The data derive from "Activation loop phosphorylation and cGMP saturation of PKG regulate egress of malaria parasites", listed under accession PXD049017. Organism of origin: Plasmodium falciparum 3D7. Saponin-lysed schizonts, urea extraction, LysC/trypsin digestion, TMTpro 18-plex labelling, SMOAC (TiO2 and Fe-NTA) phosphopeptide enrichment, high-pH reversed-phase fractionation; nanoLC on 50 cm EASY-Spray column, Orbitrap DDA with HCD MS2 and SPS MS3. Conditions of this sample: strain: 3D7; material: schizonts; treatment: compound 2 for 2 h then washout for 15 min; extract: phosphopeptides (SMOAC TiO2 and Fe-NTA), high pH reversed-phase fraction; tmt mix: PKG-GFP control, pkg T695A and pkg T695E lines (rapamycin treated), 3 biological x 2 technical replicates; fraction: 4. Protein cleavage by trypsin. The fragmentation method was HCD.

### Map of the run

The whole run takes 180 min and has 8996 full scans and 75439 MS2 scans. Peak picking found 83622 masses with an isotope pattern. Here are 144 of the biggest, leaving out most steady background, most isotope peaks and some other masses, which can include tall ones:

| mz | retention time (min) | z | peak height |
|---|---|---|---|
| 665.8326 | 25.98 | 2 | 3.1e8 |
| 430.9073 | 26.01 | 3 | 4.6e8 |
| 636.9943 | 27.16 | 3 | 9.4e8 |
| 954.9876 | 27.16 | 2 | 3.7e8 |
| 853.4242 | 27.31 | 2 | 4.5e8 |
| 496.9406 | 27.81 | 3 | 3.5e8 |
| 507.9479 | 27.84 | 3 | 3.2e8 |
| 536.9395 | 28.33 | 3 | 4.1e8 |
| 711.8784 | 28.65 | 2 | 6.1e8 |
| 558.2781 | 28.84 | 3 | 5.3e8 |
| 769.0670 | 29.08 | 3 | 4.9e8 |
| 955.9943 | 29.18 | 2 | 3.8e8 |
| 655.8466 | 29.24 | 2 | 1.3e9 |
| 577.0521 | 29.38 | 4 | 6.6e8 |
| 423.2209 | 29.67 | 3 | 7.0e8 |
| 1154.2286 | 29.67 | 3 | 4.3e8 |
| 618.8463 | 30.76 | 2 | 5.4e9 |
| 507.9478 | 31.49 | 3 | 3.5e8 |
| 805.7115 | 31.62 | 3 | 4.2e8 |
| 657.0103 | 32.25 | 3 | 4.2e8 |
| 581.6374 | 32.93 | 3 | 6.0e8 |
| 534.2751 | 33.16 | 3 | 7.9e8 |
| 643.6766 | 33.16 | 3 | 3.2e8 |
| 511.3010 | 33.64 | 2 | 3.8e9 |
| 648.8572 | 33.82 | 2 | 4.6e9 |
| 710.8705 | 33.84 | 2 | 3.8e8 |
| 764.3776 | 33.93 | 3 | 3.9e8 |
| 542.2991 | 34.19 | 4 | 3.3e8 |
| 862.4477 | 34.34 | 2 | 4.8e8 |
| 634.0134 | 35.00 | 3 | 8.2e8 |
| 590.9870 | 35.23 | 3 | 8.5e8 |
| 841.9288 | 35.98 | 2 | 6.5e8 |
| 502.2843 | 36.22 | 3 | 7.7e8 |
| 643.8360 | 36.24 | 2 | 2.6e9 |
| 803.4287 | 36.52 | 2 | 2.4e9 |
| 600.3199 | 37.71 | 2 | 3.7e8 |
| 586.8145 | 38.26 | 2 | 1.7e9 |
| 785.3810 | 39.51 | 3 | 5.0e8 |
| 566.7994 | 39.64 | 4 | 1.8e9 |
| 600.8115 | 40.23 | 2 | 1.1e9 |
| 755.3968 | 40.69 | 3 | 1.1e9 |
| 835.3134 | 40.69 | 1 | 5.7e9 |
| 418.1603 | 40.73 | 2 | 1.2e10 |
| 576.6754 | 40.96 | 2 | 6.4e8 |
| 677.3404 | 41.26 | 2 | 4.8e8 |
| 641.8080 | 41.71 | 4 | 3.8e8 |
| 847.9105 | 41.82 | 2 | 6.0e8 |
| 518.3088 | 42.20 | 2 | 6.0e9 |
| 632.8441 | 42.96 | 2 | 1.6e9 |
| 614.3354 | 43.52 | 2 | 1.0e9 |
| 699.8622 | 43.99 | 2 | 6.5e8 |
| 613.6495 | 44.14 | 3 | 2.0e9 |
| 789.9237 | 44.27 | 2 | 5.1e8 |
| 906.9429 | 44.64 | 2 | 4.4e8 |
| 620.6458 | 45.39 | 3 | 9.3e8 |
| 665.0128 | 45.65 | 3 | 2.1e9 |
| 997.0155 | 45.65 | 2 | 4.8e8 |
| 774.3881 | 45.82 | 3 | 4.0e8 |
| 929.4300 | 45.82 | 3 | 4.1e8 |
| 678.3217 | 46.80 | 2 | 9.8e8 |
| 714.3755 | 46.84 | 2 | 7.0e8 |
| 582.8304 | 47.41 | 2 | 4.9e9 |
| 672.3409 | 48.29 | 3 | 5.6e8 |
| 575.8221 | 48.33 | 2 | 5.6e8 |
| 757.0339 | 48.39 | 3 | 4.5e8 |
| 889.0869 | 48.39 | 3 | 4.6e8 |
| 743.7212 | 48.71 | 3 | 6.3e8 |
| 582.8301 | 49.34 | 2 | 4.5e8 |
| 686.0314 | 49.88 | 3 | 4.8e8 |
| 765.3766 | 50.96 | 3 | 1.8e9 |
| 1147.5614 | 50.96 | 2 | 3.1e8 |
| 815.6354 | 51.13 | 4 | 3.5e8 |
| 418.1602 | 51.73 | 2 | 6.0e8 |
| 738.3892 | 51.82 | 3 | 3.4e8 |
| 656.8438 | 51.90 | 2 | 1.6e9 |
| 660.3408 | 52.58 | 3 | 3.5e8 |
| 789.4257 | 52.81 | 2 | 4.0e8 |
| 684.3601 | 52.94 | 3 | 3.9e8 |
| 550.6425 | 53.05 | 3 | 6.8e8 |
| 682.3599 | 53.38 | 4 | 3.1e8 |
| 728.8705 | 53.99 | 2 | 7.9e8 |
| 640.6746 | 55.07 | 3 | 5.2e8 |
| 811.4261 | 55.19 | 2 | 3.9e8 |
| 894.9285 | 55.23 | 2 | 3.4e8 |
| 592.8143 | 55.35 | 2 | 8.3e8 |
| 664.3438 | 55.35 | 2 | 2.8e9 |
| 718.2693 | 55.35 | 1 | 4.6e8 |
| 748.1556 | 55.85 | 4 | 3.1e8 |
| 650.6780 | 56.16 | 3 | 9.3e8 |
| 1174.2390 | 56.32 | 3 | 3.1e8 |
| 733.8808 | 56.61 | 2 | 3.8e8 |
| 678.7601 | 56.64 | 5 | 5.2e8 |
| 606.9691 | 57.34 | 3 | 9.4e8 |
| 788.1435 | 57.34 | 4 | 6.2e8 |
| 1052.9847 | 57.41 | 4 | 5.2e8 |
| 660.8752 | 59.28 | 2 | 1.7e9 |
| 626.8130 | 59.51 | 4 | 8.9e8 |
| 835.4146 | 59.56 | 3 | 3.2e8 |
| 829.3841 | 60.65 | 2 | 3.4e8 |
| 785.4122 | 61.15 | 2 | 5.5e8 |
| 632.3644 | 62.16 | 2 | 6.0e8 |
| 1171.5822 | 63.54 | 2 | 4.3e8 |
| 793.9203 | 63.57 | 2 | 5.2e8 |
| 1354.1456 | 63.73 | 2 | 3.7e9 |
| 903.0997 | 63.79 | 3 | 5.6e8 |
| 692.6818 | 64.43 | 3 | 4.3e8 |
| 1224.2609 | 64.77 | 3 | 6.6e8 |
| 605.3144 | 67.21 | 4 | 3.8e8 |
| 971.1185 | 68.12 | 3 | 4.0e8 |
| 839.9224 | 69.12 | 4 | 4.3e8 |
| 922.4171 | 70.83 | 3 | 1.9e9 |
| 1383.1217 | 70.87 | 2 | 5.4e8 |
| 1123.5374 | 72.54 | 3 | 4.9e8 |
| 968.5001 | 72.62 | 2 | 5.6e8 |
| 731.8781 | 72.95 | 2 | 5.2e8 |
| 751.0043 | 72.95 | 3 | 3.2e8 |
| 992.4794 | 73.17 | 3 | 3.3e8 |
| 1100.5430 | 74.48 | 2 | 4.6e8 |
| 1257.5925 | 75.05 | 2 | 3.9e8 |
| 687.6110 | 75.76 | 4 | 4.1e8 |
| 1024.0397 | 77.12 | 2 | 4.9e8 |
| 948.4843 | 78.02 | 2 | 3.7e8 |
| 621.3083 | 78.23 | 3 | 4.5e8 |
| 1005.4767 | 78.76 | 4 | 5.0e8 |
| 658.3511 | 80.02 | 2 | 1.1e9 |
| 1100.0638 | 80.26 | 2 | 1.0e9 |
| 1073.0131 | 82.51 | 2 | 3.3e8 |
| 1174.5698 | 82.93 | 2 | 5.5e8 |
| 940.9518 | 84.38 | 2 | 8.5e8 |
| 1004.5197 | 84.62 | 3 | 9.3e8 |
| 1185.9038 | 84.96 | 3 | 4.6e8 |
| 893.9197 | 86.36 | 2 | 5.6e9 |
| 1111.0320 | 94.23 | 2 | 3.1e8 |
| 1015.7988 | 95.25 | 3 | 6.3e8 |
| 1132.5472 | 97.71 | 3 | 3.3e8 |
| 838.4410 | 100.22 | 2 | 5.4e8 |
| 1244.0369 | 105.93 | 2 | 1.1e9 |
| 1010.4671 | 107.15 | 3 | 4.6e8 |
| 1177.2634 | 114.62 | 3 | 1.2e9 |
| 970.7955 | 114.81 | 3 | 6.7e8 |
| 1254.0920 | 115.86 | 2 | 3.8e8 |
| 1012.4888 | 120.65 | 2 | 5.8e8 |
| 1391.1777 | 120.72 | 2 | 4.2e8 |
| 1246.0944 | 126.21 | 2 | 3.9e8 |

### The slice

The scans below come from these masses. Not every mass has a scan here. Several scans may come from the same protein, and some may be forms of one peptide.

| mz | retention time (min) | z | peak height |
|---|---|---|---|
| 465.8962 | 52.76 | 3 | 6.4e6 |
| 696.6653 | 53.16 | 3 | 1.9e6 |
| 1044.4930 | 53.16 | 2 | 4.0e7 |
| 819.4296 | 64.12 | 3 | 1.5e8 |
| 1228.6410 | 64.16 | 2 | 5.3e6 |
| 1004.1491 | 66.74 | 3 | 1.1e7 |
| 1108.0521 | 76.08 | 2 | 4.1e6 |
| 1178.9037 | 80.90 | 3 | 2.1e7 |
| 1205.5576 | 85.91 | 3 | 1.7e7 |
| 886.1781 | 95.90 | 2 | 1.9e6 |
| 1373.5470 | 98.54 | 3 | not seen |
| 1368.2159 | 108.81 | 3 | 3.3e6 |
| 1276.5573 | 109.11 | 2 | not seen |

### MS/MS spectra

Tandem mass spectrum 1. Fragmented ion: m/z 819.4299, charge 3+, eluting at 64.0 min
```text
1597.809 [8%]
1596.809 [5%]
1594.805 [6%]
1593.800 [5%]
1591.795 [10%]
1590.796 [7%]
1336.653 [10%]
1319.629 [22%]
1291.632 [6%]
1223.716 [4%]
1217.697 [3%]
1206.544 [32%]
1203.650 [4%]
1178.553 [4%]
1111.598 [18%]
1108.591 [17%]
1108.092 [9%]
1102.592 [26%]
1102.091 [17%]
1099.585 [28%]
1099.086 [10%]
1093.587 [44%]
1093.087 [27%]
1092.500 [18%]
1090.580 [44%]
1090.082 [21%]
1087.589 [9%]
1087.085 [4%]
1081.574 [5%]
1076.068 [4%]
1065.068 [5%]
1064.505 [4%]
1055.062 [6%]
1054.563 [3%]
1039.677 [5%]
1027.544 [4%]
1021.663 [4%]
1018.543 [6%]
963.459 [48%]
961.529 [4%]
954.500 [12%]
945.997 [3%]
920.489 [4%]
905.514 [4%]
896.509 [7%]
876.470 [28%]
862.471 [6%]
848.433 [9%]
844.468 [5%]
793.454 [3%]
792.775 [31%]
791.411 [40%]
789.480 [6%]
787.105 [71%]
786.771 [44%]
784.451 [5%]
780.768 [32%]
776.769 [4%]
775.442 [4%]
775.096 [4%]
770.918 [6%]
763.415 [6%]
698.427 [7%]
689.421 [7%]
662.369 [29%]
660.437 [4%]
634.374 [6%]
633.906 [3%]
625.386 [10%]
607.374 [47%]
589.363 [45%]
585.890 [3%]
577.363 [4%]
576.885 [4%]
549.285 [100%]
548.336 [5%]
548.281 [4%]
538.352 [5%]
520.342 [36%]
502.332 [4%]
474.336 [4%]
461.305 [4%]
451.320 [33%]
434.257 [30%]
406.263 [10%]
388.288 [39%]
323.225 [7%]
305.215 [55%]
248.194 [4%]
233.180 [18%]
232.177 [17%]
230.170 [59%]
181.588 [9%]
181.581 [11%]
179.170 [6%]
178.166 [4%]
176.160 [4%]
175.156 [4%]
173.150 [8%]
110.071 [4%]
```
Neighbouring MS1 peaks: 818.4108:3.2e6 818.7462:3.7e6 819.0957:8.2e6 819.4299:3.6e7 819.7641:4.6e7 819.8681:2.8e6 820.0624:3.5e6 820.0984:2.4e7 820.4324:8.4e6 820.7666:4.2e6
Best hit: (tmtpro)-EDIEGDENLK(tmtpro)S(ph)SK(tmtpro)
Estimated confidence: 0.85
Other candidates: (tmtpro)-EDIEGDENLK(tmtpro)SS(ph)K(tmtpro) [0.15]
These differ only in where the modification sits.
From: CUGBP Elav-like family member 1 (PF3D7_1359400, Q8IDB7)
Assignments for the leading candidate:
451.320,y1
538.352,y2
954.500,y11 2+
434.257,b1
549.285,b2
662.369,b3
791.411,b4
848.433,b5
963.459,b6
1092.500,b7
1206.544,b8
1319.629,b9
876.470,b10 2+
520.342,y2-H2O
607.374,y3-H3PO4
1039.677,y4-H3PO4
576.885,y5-H3PO4 2+
633.906,y6-H3PO4 2+
698.427,y7-H3PO4 2+
784.451,y9-H3PO4 2+
905.514,y11-H3PO4 2+
945.997,y11-NH3 2+
406.263,a1
634.374,a3
763.415,a4
1064.505,a7
1178.553,a8
1291.632,a9
786.771,precursor-H3PO4 3+
660.437,int. NLK(tmtpro)
789.480,int. ENLK(tmtpro)
305.215,cleaved tag
787.105,precursor-H3PO4 3+ isotope

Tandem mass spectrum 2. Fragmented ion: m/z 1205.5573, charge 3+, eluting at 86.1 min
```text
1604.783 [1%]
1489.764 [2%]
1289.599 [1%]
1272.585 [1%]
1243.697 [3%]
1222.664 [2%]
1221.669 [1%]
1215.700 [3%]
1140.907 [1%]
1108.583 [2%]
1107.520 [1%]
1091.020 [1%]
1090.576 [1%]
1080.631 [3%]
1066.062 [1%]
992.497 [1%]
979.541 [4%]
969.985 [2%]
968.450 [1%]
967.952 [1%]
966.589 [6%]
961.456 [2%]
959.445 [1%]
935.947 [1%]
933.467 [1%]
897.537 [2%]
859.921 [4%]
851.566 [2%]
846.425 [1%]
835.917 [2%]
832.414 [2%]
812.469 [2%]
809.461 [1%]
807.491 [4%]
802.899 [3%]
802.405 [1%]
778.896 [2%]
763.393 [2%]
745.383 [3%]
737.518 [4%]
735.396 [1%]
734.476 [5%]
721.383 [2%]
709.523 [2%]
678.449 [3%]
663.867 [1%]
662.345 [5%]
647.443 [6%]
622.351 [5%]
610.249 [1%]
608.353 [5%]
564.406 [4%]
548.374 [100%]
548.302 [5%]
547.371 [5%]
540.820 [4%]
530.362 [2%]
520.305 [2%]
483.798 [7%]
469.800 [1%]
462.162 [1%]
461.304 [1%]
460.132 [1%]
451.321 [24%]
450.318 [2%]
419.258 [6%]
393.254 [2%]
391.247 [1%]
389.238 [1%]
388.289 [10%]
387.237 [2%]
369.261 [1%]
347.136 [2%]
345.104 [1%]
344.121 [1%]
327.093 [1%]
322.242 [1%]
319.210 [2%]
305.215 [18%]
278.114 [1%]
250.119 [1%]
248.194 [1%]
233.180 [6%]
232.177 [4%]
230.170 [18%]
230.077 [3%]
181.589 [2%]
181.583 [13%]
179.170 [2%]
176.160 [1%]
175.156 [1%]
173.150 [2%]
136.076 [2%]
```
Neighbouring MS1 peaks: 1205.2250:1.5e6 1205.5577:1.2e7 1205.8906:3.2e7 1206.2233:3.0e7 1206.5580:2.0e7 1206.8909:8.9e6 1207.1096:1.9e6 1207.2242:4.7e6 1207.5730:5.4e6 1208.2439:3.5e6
Best hit: (tmtpro)-NENTS(ph)EVNDYS(ph)K(tmtpro)EDIEGDENLK(tmtpro)
Estimated confidence: 0.65
Other candidates: (tmtpro)-NENTS(ph)EVNDY(ph)SK(tmtpro)EDIEGDENLK(tmtpro) [0.30]
These differ only in where the modification sits.
From: CUGBP Elav-like family member 1 (PF3D7_1359400, Q8IDB7)
Assignments for the leading candidate:
451.321,y1
564.406,y2
678.449,y3
807.491,y4
979.541,y6
1108.583,y7
1221.669,y8
419.258,b1
548.302,b2
662.345,b3
763.393,b4
1090.576,y7-H2O
745.383,b4-H2O
832.414,b5-H3PO4
961.456,b6-H3PO4
1289.599,b9-H3PO4
520.305,a2
735.396,a4
136.076,imm Y
305.215,cleaved tag

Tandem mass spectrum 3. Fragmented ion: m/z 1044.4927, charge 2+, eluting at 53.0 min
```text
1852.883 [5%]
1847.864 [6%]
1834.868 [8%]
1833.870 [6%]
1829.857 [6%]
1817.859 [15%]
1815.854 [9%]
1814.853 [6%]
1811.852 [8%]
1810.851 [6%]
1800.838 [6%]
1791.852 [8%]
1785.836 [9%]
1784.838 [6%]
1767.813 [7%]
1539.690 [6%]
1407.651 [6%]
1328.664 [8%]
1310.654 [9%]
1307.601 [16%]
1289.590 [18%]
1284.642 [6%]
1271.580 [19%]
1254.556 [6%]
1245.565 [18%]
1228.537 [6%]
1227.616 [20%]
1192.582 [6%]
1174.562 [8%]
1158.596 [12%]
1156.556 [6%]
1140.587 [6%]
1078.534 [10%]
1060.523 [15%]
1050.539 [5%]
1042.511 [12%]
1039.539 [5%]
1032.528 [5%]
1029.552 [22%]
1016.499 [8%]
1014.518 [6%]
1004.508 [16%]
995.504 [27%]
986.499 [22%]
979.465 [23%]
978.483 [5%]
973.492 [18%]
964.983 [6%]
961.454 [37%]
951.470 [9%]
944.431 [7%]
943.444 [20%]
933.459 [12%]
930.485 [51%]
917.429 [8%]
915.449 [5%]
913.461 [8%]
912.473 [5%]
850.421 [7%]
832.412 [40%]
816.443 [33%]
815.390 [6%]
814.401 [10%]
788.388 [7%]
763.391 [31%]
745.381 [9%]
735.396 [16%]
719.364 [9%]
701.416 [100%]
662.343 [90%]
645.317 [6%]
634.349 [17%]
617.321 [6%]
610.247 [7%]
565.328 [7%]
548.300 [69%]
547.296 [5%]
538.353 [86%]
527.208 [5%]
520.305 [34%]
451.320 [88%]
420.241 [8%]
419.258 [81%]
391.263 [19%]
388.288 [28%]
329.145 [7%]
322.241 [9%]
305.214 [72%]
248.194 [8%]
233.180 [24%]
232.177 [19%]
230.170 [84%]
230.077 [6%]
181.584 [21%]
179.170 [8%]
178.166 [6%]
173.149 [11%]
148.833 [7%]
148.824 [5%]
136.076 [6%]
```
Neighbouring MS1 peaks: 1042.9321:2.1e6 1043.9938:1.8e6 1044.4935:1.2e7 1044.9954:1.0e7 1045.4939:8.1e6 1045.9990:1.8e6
Best hit: (tmtpro)-NENTS(ph)EVNDYSK(tmtpro)
Estimated confidence: 0.99
Other candidates: none found
From: CUGBP Elav-like family member 1 (PF3D7_1359400, Q8IDB7)
Assignments:
451.320,y1
538.353,y2
701.416,y3
816.443,y4
930.485,y5
1029.552,y6
1158.596,y7
419.258,b1
548.300,b2
662.343,b3
763.391,b4
912.473,y5-H2O
913.461,y5-NH3
1140.587,y7-H2O
1227.616,y8-H3PO4
1328.664,y9-H3PO4
645.317,b3-NH3
745.381,b4-H2O
832.412,b5-H3PO4
961.454,b6-H3PO4
1060.523,b7-H3PO4
1174.562,b8-H3PO4
1289.590,b9-H3PO4
1539.690,b11-H3PO4
391.263,a1
520.305,a2
634.349,a3
735.396,a4
995.504,precursor-H3PO4 2+
230.077,int. ND
329.145,int. VND
136.076,imm Y
305.214,cleaved tag

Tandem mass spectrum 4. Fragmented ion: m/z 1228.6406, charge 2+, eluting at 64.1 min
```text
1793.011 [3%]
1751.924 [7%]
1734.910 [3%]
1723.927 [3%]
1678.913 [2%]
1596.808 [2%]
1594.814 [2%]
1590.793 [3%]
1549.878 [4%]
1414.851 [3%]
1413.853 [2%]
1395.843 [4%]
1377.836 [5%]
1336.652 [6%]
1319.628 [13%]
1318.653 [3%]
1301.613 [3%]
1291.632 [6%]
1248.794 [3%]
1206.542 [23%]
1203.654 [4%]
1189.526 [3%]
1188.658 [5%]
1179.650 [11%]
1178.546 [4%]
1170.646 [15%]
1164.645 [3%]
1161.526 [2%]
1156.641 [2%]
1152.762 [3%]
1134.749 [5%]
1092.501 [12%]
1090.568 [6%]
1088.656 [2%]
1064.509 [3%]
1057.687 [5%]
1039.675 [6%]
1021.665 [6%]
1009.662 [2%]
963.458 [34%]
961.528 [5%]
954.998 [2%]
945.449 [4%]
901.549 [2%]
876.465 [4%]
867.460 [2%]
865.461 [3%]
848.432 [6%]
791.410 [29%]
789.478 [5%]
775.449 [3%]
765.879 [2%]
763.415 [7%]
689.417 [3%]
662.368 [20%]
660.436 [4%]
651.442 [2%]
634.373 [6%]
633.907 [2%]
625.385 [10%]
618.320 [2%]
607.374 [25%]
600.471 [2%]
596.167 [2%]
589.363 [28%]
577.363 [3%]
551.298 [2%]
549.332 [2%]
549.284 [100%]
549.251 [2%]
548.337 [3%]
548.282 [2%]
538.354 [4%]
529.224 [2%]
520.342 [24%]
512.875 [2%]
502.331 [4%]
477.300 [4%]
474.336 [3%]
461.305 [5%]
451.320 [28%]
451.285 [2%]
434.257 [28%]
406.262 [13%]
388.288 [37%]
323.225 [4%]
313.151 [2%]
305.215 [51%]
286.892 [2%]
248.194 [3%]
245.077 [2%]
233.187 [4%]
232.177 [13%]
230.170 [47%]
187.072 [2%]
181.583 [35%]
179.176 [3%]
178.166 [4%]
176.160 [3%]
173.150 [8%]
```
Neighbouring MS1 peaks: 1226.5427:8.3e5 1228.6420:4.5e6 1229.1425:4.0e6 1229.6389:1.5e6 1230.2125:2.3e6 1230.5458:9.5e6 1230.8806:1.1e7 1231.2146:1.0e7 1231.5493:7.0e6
Same neutral mass as scan 1, in a different charge state and at about the same time. A modification may sit on another residue here, which would move the fragments between the two sites. Shared peaks include that scan's b4, b5, b6, b7, b8, b9, b10 2+ and y1.
Best hit: (tmtpro)-EDIEGDENLK(tmtpro)SS(ph)K(tmtpro)
Estimated confidence: 0.85
Other candidates: (tmtpro)-EDIEGDENLK(tmtpro)S(ph)SK(tmtpro) [0.10]
These differ only in where the modification sits.
From: CUGBP Elav-like family member 1 (PF3D7_1359400, Q8IDB7)
Assignments for the leading candidate:
451.320,y1
618.320,y2
434.257,b1
549.284,b2
662.368,b3
791.410,b4
848.432,b5
963.458,b6
1092.501,b7
1206.542,b8
1319.628,b9
1751.924,b10
876.465,b10 2+
520.342,y2-H3PO4
607.374,y3-H3PO4
1039.675,y4-H3PO4
1152.762,y5-H3PO4
633.907,y6-H3PO4 2+
1395.843,y7-H3PO4
945.449,b6-H2O
1189.526,b8-NH3
1301.613,b9-H2O
1734.910,b10-NH3
867.460,b10-H2O 2+
406.262,a1
634.373,a3
763.415,a4
1064.509,a7
1178.546,a8
1291.632,a9
1723.927,a10
1179.650,precursor-H3PO4 2+
187.072,int. EG
245.077,int. DE
660.436,int. NLK(tmtpro)
789.478,int. ENLK(tmtpro)
305.215,cleaved tag

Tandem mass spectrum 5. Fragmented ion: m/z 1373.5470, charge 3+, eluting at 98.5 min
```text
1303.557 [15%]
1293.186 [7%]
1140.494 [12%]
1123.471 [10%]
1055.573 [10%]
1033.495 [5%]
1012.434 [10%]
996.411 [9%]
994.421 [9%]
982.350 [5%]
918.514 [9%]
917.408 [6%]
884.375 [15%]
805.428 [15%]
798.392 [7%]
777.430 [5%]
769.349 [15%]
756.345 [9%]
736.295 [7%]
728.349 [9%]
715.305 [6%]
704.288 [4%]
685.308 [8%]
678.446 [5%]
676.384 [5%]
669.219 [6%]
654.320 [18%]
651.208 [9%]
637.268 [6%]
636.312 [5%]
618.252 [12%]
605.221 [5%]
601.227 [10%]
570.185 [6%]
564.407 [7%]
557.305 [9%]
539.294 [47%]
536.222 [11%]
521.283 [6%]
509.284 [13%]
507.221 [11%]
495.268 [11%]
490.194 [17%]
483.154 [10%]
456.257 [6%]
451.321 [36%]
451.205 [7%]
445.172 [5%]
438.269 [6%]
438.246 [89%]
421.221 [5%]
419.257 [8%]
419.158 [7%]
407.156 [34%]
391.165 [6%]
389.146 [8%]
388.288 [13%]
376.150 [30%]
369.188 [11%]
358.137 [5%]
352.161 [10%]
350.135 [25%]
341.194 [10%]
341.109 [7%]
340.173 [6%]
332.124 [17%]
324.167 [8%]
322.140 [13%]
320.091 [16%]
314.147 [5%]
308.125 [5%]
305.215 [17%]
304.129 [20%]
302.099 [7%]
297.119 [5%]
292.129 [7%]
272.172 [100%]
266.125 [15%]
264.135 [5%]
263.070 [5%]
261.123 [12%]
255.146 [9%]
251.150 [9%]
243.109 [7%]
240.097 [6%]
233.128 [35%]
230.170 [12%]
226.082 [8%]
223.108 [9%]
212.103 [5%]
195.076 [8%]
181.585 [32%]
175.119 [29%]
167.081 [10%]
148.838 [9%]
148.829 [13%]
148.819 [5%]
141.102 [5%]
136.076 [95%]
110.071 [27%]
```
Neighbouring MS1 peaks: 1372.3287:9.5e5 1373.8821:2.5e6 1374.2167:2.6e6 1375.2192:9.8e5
Best hit: (ac)-GSYGM(ox)DVDDAYLHQGQYAAPYDNQYQQDDDTPS(ph)PR
Estimated confidence: 0.90
Other candidates: none found
From: Glideosome associated protein with multiple membrane spans 2 (PF3D7_0423500, Q8IFN1)
Assignments:
175.119,y1
272.172,y2
536.222,y4
637.268,y5
982.350,y8
350.135,b3
407.156,b4
669.219,b6
255.146,y2-NH3
341.194,y3-H3PO4
438.246,y4-H3PO4
539.294,y5-H3PO4
654.320,y6-H3PO4
769.349,y7-H3PO4
884.375,y8-H3PO4
1012.434,y9-H3PO4
1140.494,y10-H3PO4
1303.557,y11-H3PO4
332.124,b3-H2O
389.146,b4-H2O
490.194,b5-CH4SO
605.221,b6-CH4SO
651.208,b6-H2O
704.288,b7-CH4SO
322.140,a3
233.128,int. PY-CO
243.109,int. NQ
251.150,int. LH
261.123,int. PY
263.070,int. M(ox)D
264.135,int. QY-CO
266.125,int. HQ
292.129,int. QY
302.099,int. DDA
308.125,int. SYG
314.147,int. QGQ
320.091,int. GM(ox)D
358.137,int. DNQ
376.150,int. PYD
419.158,int. GM(ox)DV
451.205,int. HQGQ
483.154,int. YGM(ox)D
618.252,int. PYDNQ
110.071,imm H
136.076,imm Y

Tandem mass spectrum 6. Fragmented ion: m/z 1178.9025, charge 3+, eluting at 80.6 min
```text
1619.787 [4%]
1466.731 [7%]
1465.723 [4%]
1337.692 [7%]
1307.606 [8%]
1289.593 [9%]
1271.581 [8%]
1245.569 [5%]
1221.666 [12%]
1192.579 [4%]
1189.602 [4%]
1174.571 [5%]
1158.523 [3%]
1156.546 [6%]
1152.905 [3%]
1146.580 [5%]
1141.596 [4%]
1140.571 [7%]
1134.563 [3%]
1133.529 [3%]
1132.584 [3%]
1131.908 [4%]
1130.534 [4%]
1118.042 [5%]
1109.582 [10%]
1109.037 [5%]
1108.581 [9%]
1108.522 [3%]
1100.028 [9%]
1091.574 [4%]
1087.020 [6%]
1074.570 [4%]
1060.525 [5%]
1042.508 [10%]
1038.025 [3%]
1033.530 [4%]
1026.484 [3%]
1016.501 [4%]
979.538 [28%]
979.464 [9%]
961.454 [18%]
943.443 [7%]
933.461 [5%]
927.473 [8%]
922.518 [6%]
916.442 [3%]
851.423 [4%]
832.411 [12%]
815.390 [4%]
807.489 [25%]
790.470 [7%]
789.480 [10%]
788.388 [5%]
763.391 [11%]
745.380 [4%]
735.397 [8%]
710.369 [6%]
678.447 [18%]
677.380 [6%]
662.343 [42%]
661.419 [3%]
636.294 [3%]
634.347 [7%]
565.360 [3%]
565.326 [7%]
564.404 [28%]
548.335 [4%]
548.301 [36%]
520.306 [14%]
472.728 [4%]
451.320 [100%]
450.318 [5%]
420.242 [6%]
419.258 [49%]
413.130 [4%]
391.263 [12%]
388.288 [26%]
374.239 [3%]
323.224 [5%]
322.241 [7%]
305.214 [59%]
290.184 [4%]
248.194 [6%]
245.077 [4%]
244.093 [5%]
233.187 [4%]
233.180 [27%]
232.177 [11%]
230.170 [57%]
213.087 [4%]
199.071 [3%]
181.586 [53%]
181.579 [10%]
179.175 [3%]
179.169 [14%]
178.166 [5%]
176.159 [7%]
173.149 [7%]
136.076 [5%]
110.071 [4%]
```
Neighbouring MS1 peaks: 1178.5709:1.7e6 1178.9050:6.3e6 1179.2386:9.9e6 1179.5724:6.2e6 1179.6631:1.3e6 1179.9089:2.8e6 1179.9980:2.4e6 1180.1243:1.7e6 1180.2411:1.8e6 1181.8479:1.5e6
Against scan 3, the neutral mass is about 1446.71 Da heavier. Shared peaks include scan 3's b1, b2, b3, b4 and y1.
Best hit: (tmtpro)-NENTS(ph)EVNDYSK(tmtpro)EDIEGDENLK(tmtpro)
Estimated confidence: 0.80
Other candidates: (tmtpro)-NENTSEVNDYS(ph)K(tmtpro)EDIEGDENLK(tmtpro) [0.15]
These differ only in where the modification sits.
From: CUGBP Elav-like family member 1 (PF3D7_1359400, Q8IDB7)
Assignments for the leading candidate:
451.320,y1
564.404,y2
678.447,y3
807.489,y4
922.518,y5
979.538,y6
1108.581,y7
1221.666,y8
1465.723,y10
1074.570,y13 2+
419.258,b1
548.301,b2
662.343,b3
763.391,b4
661.419,y3-NH3
789.480,y4-H2O
790.470,y4-NH3
745.380,b4-H2O
832.411,b5-H3PO4
961.454,b6-H3PO4
1060.525,b7-H3PO4
1174.571,b8-H3PO4
1289.593,b9-H3PO4
1026.484,b12-H2O 2+
391.263,a1
520.306,a2
634.347,a3
735.397,a4
244.093,int. EN
245.077,int. ED
677.380,int. K(tmtpro)ED
136.076,imm Y
305.214,cleaved tag
1109.582,y7 isotope

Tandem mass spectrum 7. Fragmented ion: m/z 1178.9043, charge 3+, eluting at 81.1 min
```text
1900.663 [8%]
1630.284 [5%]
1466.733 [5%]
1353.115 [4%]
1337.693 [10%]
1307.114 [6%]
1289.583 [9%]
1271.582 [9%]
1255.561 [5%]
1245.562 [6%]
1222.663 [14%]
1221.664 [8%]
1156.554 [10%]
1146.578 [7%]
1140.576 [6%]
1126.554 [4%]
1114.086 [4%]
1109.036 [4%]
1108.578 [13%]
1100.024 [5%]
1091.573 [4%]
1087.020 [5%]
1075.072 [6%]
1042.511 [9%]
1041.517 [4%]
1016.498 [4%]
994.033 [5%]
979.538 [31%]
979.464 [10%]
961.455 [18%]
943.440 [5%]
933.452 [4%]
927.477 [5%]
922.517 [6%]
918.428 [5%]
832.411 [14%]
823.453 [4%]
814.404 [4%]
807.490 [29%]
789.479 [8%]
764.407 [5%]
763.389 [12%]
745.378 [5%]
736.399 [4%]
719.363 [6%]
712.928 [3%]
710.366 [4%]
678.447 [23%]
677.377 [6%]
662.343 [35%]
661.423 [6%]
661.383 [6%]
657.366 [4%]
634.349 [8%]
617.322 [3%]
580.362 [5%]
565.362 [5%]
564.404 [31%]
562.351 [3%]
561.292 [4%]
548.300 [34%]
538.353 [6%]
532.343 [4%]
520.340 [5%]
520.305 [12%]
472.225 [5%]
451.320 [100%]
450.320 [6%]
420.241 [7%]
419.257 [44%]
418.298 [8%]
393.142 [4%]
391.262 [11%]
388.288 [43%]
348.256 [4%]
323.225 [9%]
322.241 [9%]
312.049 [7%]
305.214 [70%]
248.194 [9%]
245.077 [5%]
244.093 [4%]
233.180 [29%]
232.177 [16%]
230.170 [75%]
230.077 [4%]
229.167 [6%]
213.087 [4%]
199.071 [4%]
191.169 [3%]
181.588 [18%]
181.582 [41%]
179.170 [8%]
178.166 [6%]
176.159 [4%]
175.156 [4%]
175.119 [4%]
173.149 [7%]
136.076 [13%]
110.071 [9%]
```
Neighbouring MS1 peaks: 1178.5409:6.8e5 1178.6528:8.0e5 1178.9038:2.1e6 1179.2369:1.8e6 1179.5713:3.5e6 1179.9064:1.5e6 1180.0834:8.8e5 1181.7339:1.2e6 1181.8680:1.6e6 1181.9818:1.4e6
Compared with scan 3, the neutral mass is about 1446.72 Da heavier. Shared peaks include scan 3's b1, b2, b3, b4 and y1.
Best hit: (tmtpro)-NENTS(ph)EVNDYSK(tmtpro)EDIEGDENLK(tmtpro)
Estimated confidence: 0.65
Other candidates: (tmtpro)-NENTSEVNDYS(ph)K(tmtpro)EDIEGDENLK(tmtpro) [0.15]; (tmtpro)-NENTSEVNDY(ph)SK(tmtpro)EDIEGDENLK(tmtpro) [0.15]
These differ only in where the modification sits.
From: CUGBP Elav-like family member 1 (PF3D7_1359400, Q8IDB7)
Assignments for the leading candidate:
451.320,y1
564.404,y2
678.447,y3
807.490,y4
922.517,y5
979.538,y6
1108.578,y7
1221.664,y8
419.257,b1
548.300,b2
662.343,b3
763.389,b4
661.423,y3-NH3
789.479,y4-H2O
745.378,b4-H2O
832.411,b5-H3PO4
961.455,b6-H3PO4
1289.583,b9-H3PO4
391.262,a1
520.305,a2
634.349,a3
230.077,int. ND
244.093,int. EN
245.077,int. ED
393.142,int. NDY
520.340,int. SK(tmtpro)
562.351,int. K(tmtpro)E
677.377,int. K(tmtpro)ED
764.407,int. SK(tmtpro)ED
136.076,imm Y
305.214,cleaved tag

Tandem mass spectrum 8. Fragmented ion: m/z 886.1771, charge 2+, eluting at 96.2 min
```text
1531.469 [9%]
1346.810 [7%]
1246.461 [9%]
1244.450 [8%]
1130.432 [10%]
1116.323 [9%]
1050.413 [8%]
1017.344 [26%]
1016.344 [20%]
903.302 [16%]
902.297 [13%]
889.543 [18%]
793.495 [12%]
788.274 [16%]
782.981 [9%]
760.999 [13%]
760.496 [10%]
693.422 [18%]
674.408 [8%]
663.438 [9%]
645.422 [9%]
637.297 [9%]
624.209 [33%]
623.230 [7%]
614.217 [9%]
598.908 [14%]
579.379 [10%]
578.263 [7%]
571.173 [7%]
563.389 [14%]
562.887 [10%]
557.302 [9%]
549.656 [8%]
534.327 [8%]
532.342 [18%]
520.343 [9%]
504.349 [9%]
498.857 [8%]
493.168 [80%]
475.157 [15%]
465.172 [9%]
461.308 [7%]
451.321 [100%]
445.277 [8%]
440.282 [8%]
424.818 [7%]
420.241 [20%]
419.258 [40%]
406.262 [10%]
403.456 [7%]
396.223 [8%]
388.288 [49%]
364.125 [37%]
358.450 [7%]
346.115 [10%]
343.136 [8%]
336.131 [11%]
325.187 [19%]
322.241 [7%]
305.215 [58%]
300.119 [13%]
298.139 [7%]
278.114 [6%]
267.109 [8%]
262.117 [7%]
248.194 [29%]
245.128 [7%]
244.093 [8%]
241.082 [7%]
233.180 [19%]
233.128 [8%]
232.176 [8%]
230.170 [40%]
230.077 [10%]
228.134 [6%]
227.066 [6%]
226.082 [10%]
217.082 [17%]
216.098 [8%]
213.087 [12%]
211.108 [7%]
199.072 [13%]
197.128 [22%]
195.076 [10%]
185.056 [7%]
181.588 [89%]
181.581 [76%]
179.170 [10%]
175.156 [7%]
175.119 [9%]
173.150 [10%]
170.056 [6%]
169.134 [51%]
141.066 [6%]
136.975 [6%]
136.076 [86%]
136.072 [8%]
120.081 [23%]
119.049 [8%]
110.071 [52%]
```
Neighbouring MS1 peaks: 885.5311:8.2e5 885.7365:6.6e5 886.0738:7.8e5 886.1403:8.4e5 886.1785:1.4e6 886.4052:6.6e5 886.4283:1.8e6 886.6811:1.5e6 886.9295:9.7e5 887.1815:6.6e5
Best hit: no confident match

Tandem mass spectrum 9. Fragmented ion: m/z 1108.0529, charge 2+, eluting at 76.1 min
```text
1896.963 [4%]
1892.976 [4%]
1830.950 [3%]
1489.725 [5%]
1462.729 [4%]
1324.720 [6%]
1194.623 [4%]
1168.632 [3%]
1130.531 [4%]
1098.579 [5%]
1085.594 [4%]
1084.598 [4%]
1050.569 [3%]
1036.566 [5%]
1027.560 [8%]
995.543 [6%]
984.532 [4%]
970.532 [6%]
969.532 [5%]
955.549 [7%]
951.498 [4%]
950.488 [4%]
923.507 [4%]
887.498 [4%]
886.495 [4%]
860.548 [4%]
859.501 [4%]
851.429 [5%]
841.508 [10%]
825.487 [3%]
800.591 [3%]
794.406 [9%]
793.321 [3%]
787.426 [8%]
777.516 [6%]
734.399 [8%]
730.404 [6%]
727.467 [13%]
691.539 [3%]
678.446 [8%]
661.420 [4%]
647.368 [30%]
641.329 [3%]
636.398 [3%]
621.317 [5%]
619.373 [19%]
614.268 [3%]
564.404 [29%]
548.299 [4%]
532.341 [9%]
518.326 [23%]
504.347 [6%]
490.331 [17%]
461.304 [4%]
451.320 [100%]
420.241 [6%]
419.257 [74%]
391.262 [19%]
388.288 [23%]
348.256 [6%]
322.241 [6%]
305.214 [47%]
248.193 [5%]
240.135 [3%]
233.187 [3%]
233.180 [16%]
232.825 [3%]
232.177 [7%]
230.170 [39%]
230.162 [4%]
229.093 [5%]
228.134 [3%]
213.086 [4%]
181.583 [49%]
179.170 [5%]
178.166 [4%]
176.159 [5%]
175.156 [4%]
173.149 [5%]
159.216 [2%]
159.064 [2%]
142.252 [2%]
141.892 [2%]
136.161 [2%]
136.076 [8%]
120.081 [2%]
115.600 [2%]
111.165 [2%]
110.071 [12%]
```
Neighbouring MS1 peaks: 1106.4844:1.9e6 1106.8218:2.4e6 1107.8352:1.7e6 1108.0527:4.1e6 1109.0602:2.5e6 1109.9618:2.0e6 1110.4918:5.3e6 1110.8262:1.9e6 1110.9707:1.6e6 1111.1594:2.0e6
Best hit: (tmtpro)-NVEM(ox)GVT(ph)ENNYIK(tmtpro)
Estimated confidence: 0.99
Other candidates: none found
From: Glideosome associated protein with multiple membrane spans 2 (PF3D7_0423500, Q8IFN1)
Assignments:
451.320,y1
564.404,y2
727.467,y3
841.508,y4
955.549,y5
1084.598,y6
419.257,b1
518.326,b2
647.368,b3
794.406,b4
851.429,b5
950.488,b6
730.404,b4-CH4SO
787.426,b5-CH4SO
886.495,b6-CH4SO
391.262,a1
490.331,a2
619.373,a3
229.093,int. NN
136.076,imm Y
305.214,cleaved tag
887.498,b6-CH4SO isotope
951.498,b6 isotope
1085.594,y6 isotope

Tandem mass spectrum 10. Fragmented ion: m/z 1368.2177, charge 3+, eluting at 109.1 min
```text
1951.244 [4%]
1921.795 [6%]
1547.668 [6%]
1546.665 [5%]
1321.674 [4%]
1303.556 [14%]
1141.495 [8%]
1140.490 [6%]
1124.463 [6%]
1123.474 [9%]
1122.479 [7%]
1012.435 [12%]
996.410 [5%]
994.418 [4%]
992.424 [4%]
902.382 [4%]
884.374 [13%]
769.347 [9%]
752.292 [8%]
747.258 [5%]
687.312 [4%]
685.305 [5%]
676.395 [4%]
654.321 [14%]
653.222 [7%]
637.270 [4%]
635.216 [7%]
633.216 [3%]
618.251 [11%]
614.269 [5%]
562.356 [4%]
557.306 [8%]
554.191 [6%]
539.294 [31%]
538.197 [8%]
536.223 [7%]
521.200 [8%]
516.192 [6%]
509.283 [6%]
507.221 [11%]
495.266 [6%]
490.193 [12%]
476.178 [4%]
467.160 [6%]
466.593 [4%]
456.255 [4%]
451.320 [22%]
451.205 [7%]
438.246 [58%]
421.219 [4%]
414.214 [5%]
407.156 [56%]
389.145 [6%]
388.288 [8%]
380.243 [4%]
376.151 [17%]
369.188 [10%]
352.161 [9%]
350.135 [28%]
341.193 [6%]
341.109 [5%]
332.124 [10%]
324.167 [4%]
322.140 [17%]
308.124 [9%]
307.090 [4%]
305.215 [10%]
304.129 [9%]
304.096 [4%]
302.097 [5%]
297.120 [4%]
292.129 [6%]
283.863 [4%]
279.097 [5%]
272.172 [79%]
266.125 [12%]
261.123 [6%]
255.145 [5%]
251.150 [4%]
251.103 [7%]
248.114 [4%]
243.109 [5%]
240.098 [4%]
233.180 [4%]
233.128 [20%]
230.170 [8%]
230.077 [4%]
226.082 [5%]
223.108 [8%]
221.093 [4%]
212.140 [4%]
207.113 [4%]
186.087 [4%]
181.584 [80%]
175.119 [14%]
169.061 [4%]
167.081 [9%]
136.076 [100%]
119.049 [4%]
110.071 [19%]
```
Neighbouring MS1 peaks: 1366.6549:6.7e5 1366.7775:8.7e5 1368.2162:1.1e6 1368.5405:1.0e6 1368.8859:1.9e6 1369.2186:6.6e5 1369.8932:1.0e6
Relative to scan 5, the neutral mass is about 15.99 Da lighter. Shared peaks include that scan's b3, b4, y1, y2, y4 and y5. Shifted by that mass: scan 5's b6 to 653.222.
Best hit: (ac)-GSYGMDVDDAYLHQGQYAAPYDNQYQQDDDTPS(ph)PR
Estimated confidence: 0.99
Other candidates: none found
From: Glideosome associated protein with multiple membrane spans 2 (PF3D7_0423500, Q8IFN1)
Assignments:
175.119,y1
272.172,y2
536.223,y4
637.270,y5
350.135,b3
407.156,b4
538.197,b5
653.222,b6
752.292,b7
255.145,y2-NH3
341.193,y3-H3PO4
438.246,y4-H3PO4
539.294,y5-H3PO4
654.321,y6-H3PO4
769.347,y7-H3PO4
884.374,y8-H3PO4
1012.435,y9-H3PO4
1140.490,y10-H3PO4
1303.556,y11-H3PO4
169.061,b2-H2O
332.124,b3-H2O
389.145,b4-H2O
635.216,b6-H2O
322.140,a3
186.087,int. QG
221.093,int. YG
223.108,int. SY-CO
230.077,int. DN
233.128,int. PY-CO
243.109,int. NQ
251.103,int. SY
251.150,int. LH
261.123,int. PY
266.125,int. HQ
279.097,int. YD
292.129,int. QY
302.097,int. DDA
304.096,int. GMD
308.124,int. SYG
376.151,int. PYD
414.214,int. YLH
451.205,int. HQGQ
467.160,int. YGMD
490.193,int. PYDN
521.200,int. YDNQ
618.251,int. PYDNQ
110.071,imm H
136.076,imm Y
1141.495,y10-H3PO4 isotope

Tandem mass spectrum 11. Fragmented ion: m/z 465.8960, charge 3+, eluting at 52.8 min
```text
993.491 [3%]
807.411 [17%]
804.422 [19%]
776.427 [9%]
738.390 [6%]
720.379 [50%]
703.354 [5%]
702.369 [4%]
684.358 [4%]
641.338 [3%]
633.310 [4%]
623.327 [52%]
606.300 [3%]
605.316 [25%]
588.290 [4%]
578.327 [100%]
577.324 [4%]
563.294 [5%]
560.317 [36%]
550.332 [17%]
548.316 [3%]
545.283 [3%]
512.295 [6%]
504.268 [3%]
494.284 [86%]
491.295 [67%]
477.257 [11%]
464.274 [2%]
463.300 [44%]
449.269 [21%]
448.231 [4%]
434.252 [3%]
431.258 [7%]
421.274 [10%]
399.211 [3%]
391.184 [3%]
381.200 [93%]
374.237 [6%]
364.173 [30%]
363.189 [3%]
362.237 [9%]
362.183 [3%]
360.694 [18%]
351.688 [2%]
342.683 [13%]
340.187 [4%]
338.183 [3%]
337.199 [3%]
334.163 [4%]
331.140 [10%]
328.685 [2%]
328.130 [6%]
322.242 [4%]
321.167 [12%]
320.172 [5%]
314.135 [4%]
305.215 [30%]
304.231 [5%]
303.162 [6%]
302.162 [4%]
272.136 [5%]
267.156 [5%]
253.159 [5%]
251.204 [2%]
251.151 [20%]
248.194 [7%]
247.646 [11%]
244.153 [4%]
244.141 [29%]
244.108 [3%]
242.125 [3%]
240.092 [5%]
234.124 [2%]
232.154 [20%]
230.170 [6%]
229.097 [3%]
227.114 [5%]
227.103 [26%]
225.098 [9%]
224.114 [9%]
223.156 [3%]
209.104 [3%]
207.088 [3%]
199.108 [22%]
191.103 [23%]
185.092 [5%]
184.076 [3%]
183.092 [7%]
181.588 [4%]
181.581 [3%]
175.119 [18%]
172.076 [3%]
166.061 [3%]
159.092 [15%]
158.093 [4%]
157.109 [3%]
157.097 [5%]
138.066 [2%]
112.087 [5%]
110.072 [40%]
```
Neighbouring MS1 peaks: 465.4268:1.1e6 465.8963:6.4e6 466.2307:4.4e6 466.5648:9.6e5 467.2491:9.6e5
Best hit: (tmtpro)-WSPELHS(ph)R
Estimated confidence: 0.99
Other candidates: none found
From: Glideosome associated protein with multiple membrane spans 2 (PF3D7_0423500, Q8IFN1)
Assignments:
175.119,y1
240.092,y3 2+
491.295,b1
578.327,b2
804.422,b4
157.109,y1-H2O
158.093,y1-NH3
244.141,y2-H3PO4
381.200,y3-H3PO4
191.103,y3-H3PO4 2+
494.284,y4-H3PO4
247.646,y4-H3PO4 2+
623.327,y5-H3PO4
720.379,y6-H3PO4
360.694,y6-H3PO4 2+
807.411,y7-H3PO4
560.317,b2-H2O
463.300,a1
550.332,a2
776.427,a4
157.097,int. SP-CO
185.092,int. SP
199.108,int. PE-CO
223.156,int. LH-CO
227.103,int. PE
251.151,int. LH
314.135,int. SPE
340.187,int. PEL
110.072,imm H
112.087,imm R-NH3
159.092,imm W
305.215,cleaved tag

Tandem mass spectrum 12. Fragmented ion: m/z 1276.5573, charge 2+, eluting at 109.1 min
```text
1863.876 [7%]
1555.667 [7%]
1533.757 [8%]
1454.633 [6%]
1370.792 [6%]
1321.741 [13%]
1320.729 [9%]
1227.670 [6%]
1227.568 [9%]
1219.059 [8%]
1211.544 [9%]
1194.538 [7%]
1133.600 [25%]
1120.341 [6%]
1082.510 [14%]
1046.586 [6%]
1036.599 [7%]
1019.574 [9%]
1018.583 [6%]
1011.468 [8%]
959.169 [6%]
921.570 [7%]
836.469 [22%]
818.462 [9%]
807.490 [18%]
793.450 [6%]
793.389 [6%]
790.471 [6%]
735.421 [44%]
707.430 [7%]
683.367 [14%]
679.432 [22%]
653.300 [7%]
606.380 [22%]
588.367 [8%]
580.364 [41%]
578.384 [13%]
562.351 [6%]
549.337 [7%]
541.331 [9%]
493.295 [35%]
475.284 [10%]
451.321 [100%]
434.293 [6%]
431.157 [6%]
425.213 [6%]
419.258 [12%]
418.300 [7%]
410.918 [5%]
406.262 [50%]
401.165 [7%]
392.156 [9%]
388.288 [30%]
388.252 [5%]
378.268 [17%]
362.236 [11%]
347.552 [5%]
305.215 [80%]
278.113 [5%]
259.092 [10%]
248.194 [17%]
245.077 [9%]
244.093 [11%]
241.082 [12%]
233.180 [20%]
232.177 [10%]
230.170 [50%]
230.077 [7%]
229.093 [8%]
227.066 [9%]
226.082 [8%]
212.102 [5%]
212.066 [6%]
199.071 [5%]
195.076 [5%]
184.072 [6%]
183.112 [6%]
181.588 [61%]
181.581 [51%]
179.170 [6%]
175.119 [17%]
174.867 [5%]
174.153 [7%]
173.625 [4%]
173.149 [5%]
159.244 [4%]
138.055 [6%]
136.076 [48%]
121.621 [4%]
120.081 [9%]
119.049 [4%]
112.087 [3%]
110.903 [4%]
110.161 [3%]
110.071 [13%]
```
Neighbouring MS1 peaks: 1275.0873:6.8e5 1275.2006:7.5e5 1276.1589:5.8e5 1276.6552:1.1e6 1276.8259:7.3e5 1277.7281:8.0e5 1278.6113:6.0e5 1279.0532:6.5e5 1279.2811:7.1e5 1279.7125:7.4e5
Best hit: (tmtpro)-TYNS(ph)FTNEEANMLNNYSR
Estimated confidence: 0.90
Other candidates: (tmtpro)-TYNSFT(ph)NEEANMLNNYSR [0.05]
These differ only in where the modification sits.
From: non-specific serine/threonine protein kinase (PF3D7_1122800, Q8IID5)
Assignments for the leading candidate:
175.119,y1
425.213,y3
653.300,y5
1011.468,y8
1082.510,y9
1211.544,y10
1454.633,y12
1555.667,y13
406.262,b1
683.367,b3
378.268,a1
541.331,a2
1227.568,precursor-H3PO4 2+
112.087,imm R-NH3
120.081,imm F
136.076,imm Y
305.215,cleaved tag

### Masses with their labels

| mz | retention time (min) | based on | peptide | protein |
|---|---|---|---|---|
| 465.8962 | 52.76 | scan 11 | (tmtpro)-WSPELHS(ph)R | Glideosome associated protein with multiple membrane spans 2 (Q8IFN1) |
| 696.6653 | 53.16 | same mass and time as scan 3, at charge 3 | (tmtpro)-NENTS(ph)EVNDYSK(tmtpro) | CUGBP Elav-like family member 1 (Q8IDB7) |
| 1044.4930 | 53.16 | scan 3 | (tmtpro)-NENTS(ph)EVNDYSK(tmtpro) | CUGBP Elav-like family member 1 (Q8IDB7) |
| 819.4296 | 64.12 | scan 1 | (tmtpro)-EDIEGDENLK(tmtpro)S(ph)SK(tmtpro) (site uncertain) | CUGBP Elav-like family member 1 (Q8IDB7) |
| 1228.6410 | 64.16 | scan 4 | (tmtpro)-EDIEGDENLK(tmtpro)SS(ph)K(tmtpro) (site uncertain) | CUGBP Elav-like family member 1 (Q8IDB7) |
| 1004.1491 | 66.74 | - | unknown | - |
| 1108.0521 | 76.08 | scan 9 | (tmtpro)-NVEM(ox)GVT(ph)ENNYIK(tmtpro) | Glideosome associated protein with multiple membrane spans 2 (Q8IFN1) |
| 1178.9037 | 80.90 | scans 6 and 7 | (tmtpro)-NENTS(ph)EVNDYSK(tmtpro)EDIEGDENLK(tmtpro) (site uncertain) | CUGBP Elav-like family member 1 (Q8IDB7) |
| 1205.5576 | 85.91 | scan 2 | (tmtpro)-NENTS(ph)EVNDYS(ph)K(tmtpro)EDIEGDENLK(tmtpro) (site uncertain) | CUGBP Elav-like family member 1 (Q8IDB7) |
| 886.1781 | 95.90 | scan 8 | unknown | - |
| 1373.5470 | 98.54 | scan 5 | (ac)-GSYGM(ox)DVDDAYLHQGQYAAPYDNQYQQDDDTPS(ph)PR | Glideosome associated protein with multiple membrane spans 2 (Q8IFN1) |
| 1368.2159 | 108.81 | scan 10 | (ac)-GSYGMDVDDAYLHQGQYAAPYDNQYQQDDDTPS(ph)PR | Glideosome associated protein with multiple membrane spans 2 (Q8IFN1) |
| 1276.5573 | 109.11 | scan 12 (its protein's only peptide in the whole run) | (tmtpro)-TYNS(ph)FTNEEANMLNNYSR (site uncertain) | non-specific serine/threonine protein kinase (Q8IID5) (rests on one peptide) |

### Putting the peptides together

- Scans 1, 2, 3, 4, 6 and 7: 3 peptides of CUGBP Elav-like family member 1 (PF3D7_1359400, Q8IDB7). These scans cover residues 26-50 of its 509 residues.
- Scans 5, 9, 10 and 11: 3 peptides of Glideosome associated protein with multiple membrane spans 2 (PF3D7_0423500, Q8IFN1). These scans cover residues 2-36, 266-273 and 356-368 of its 372 residues.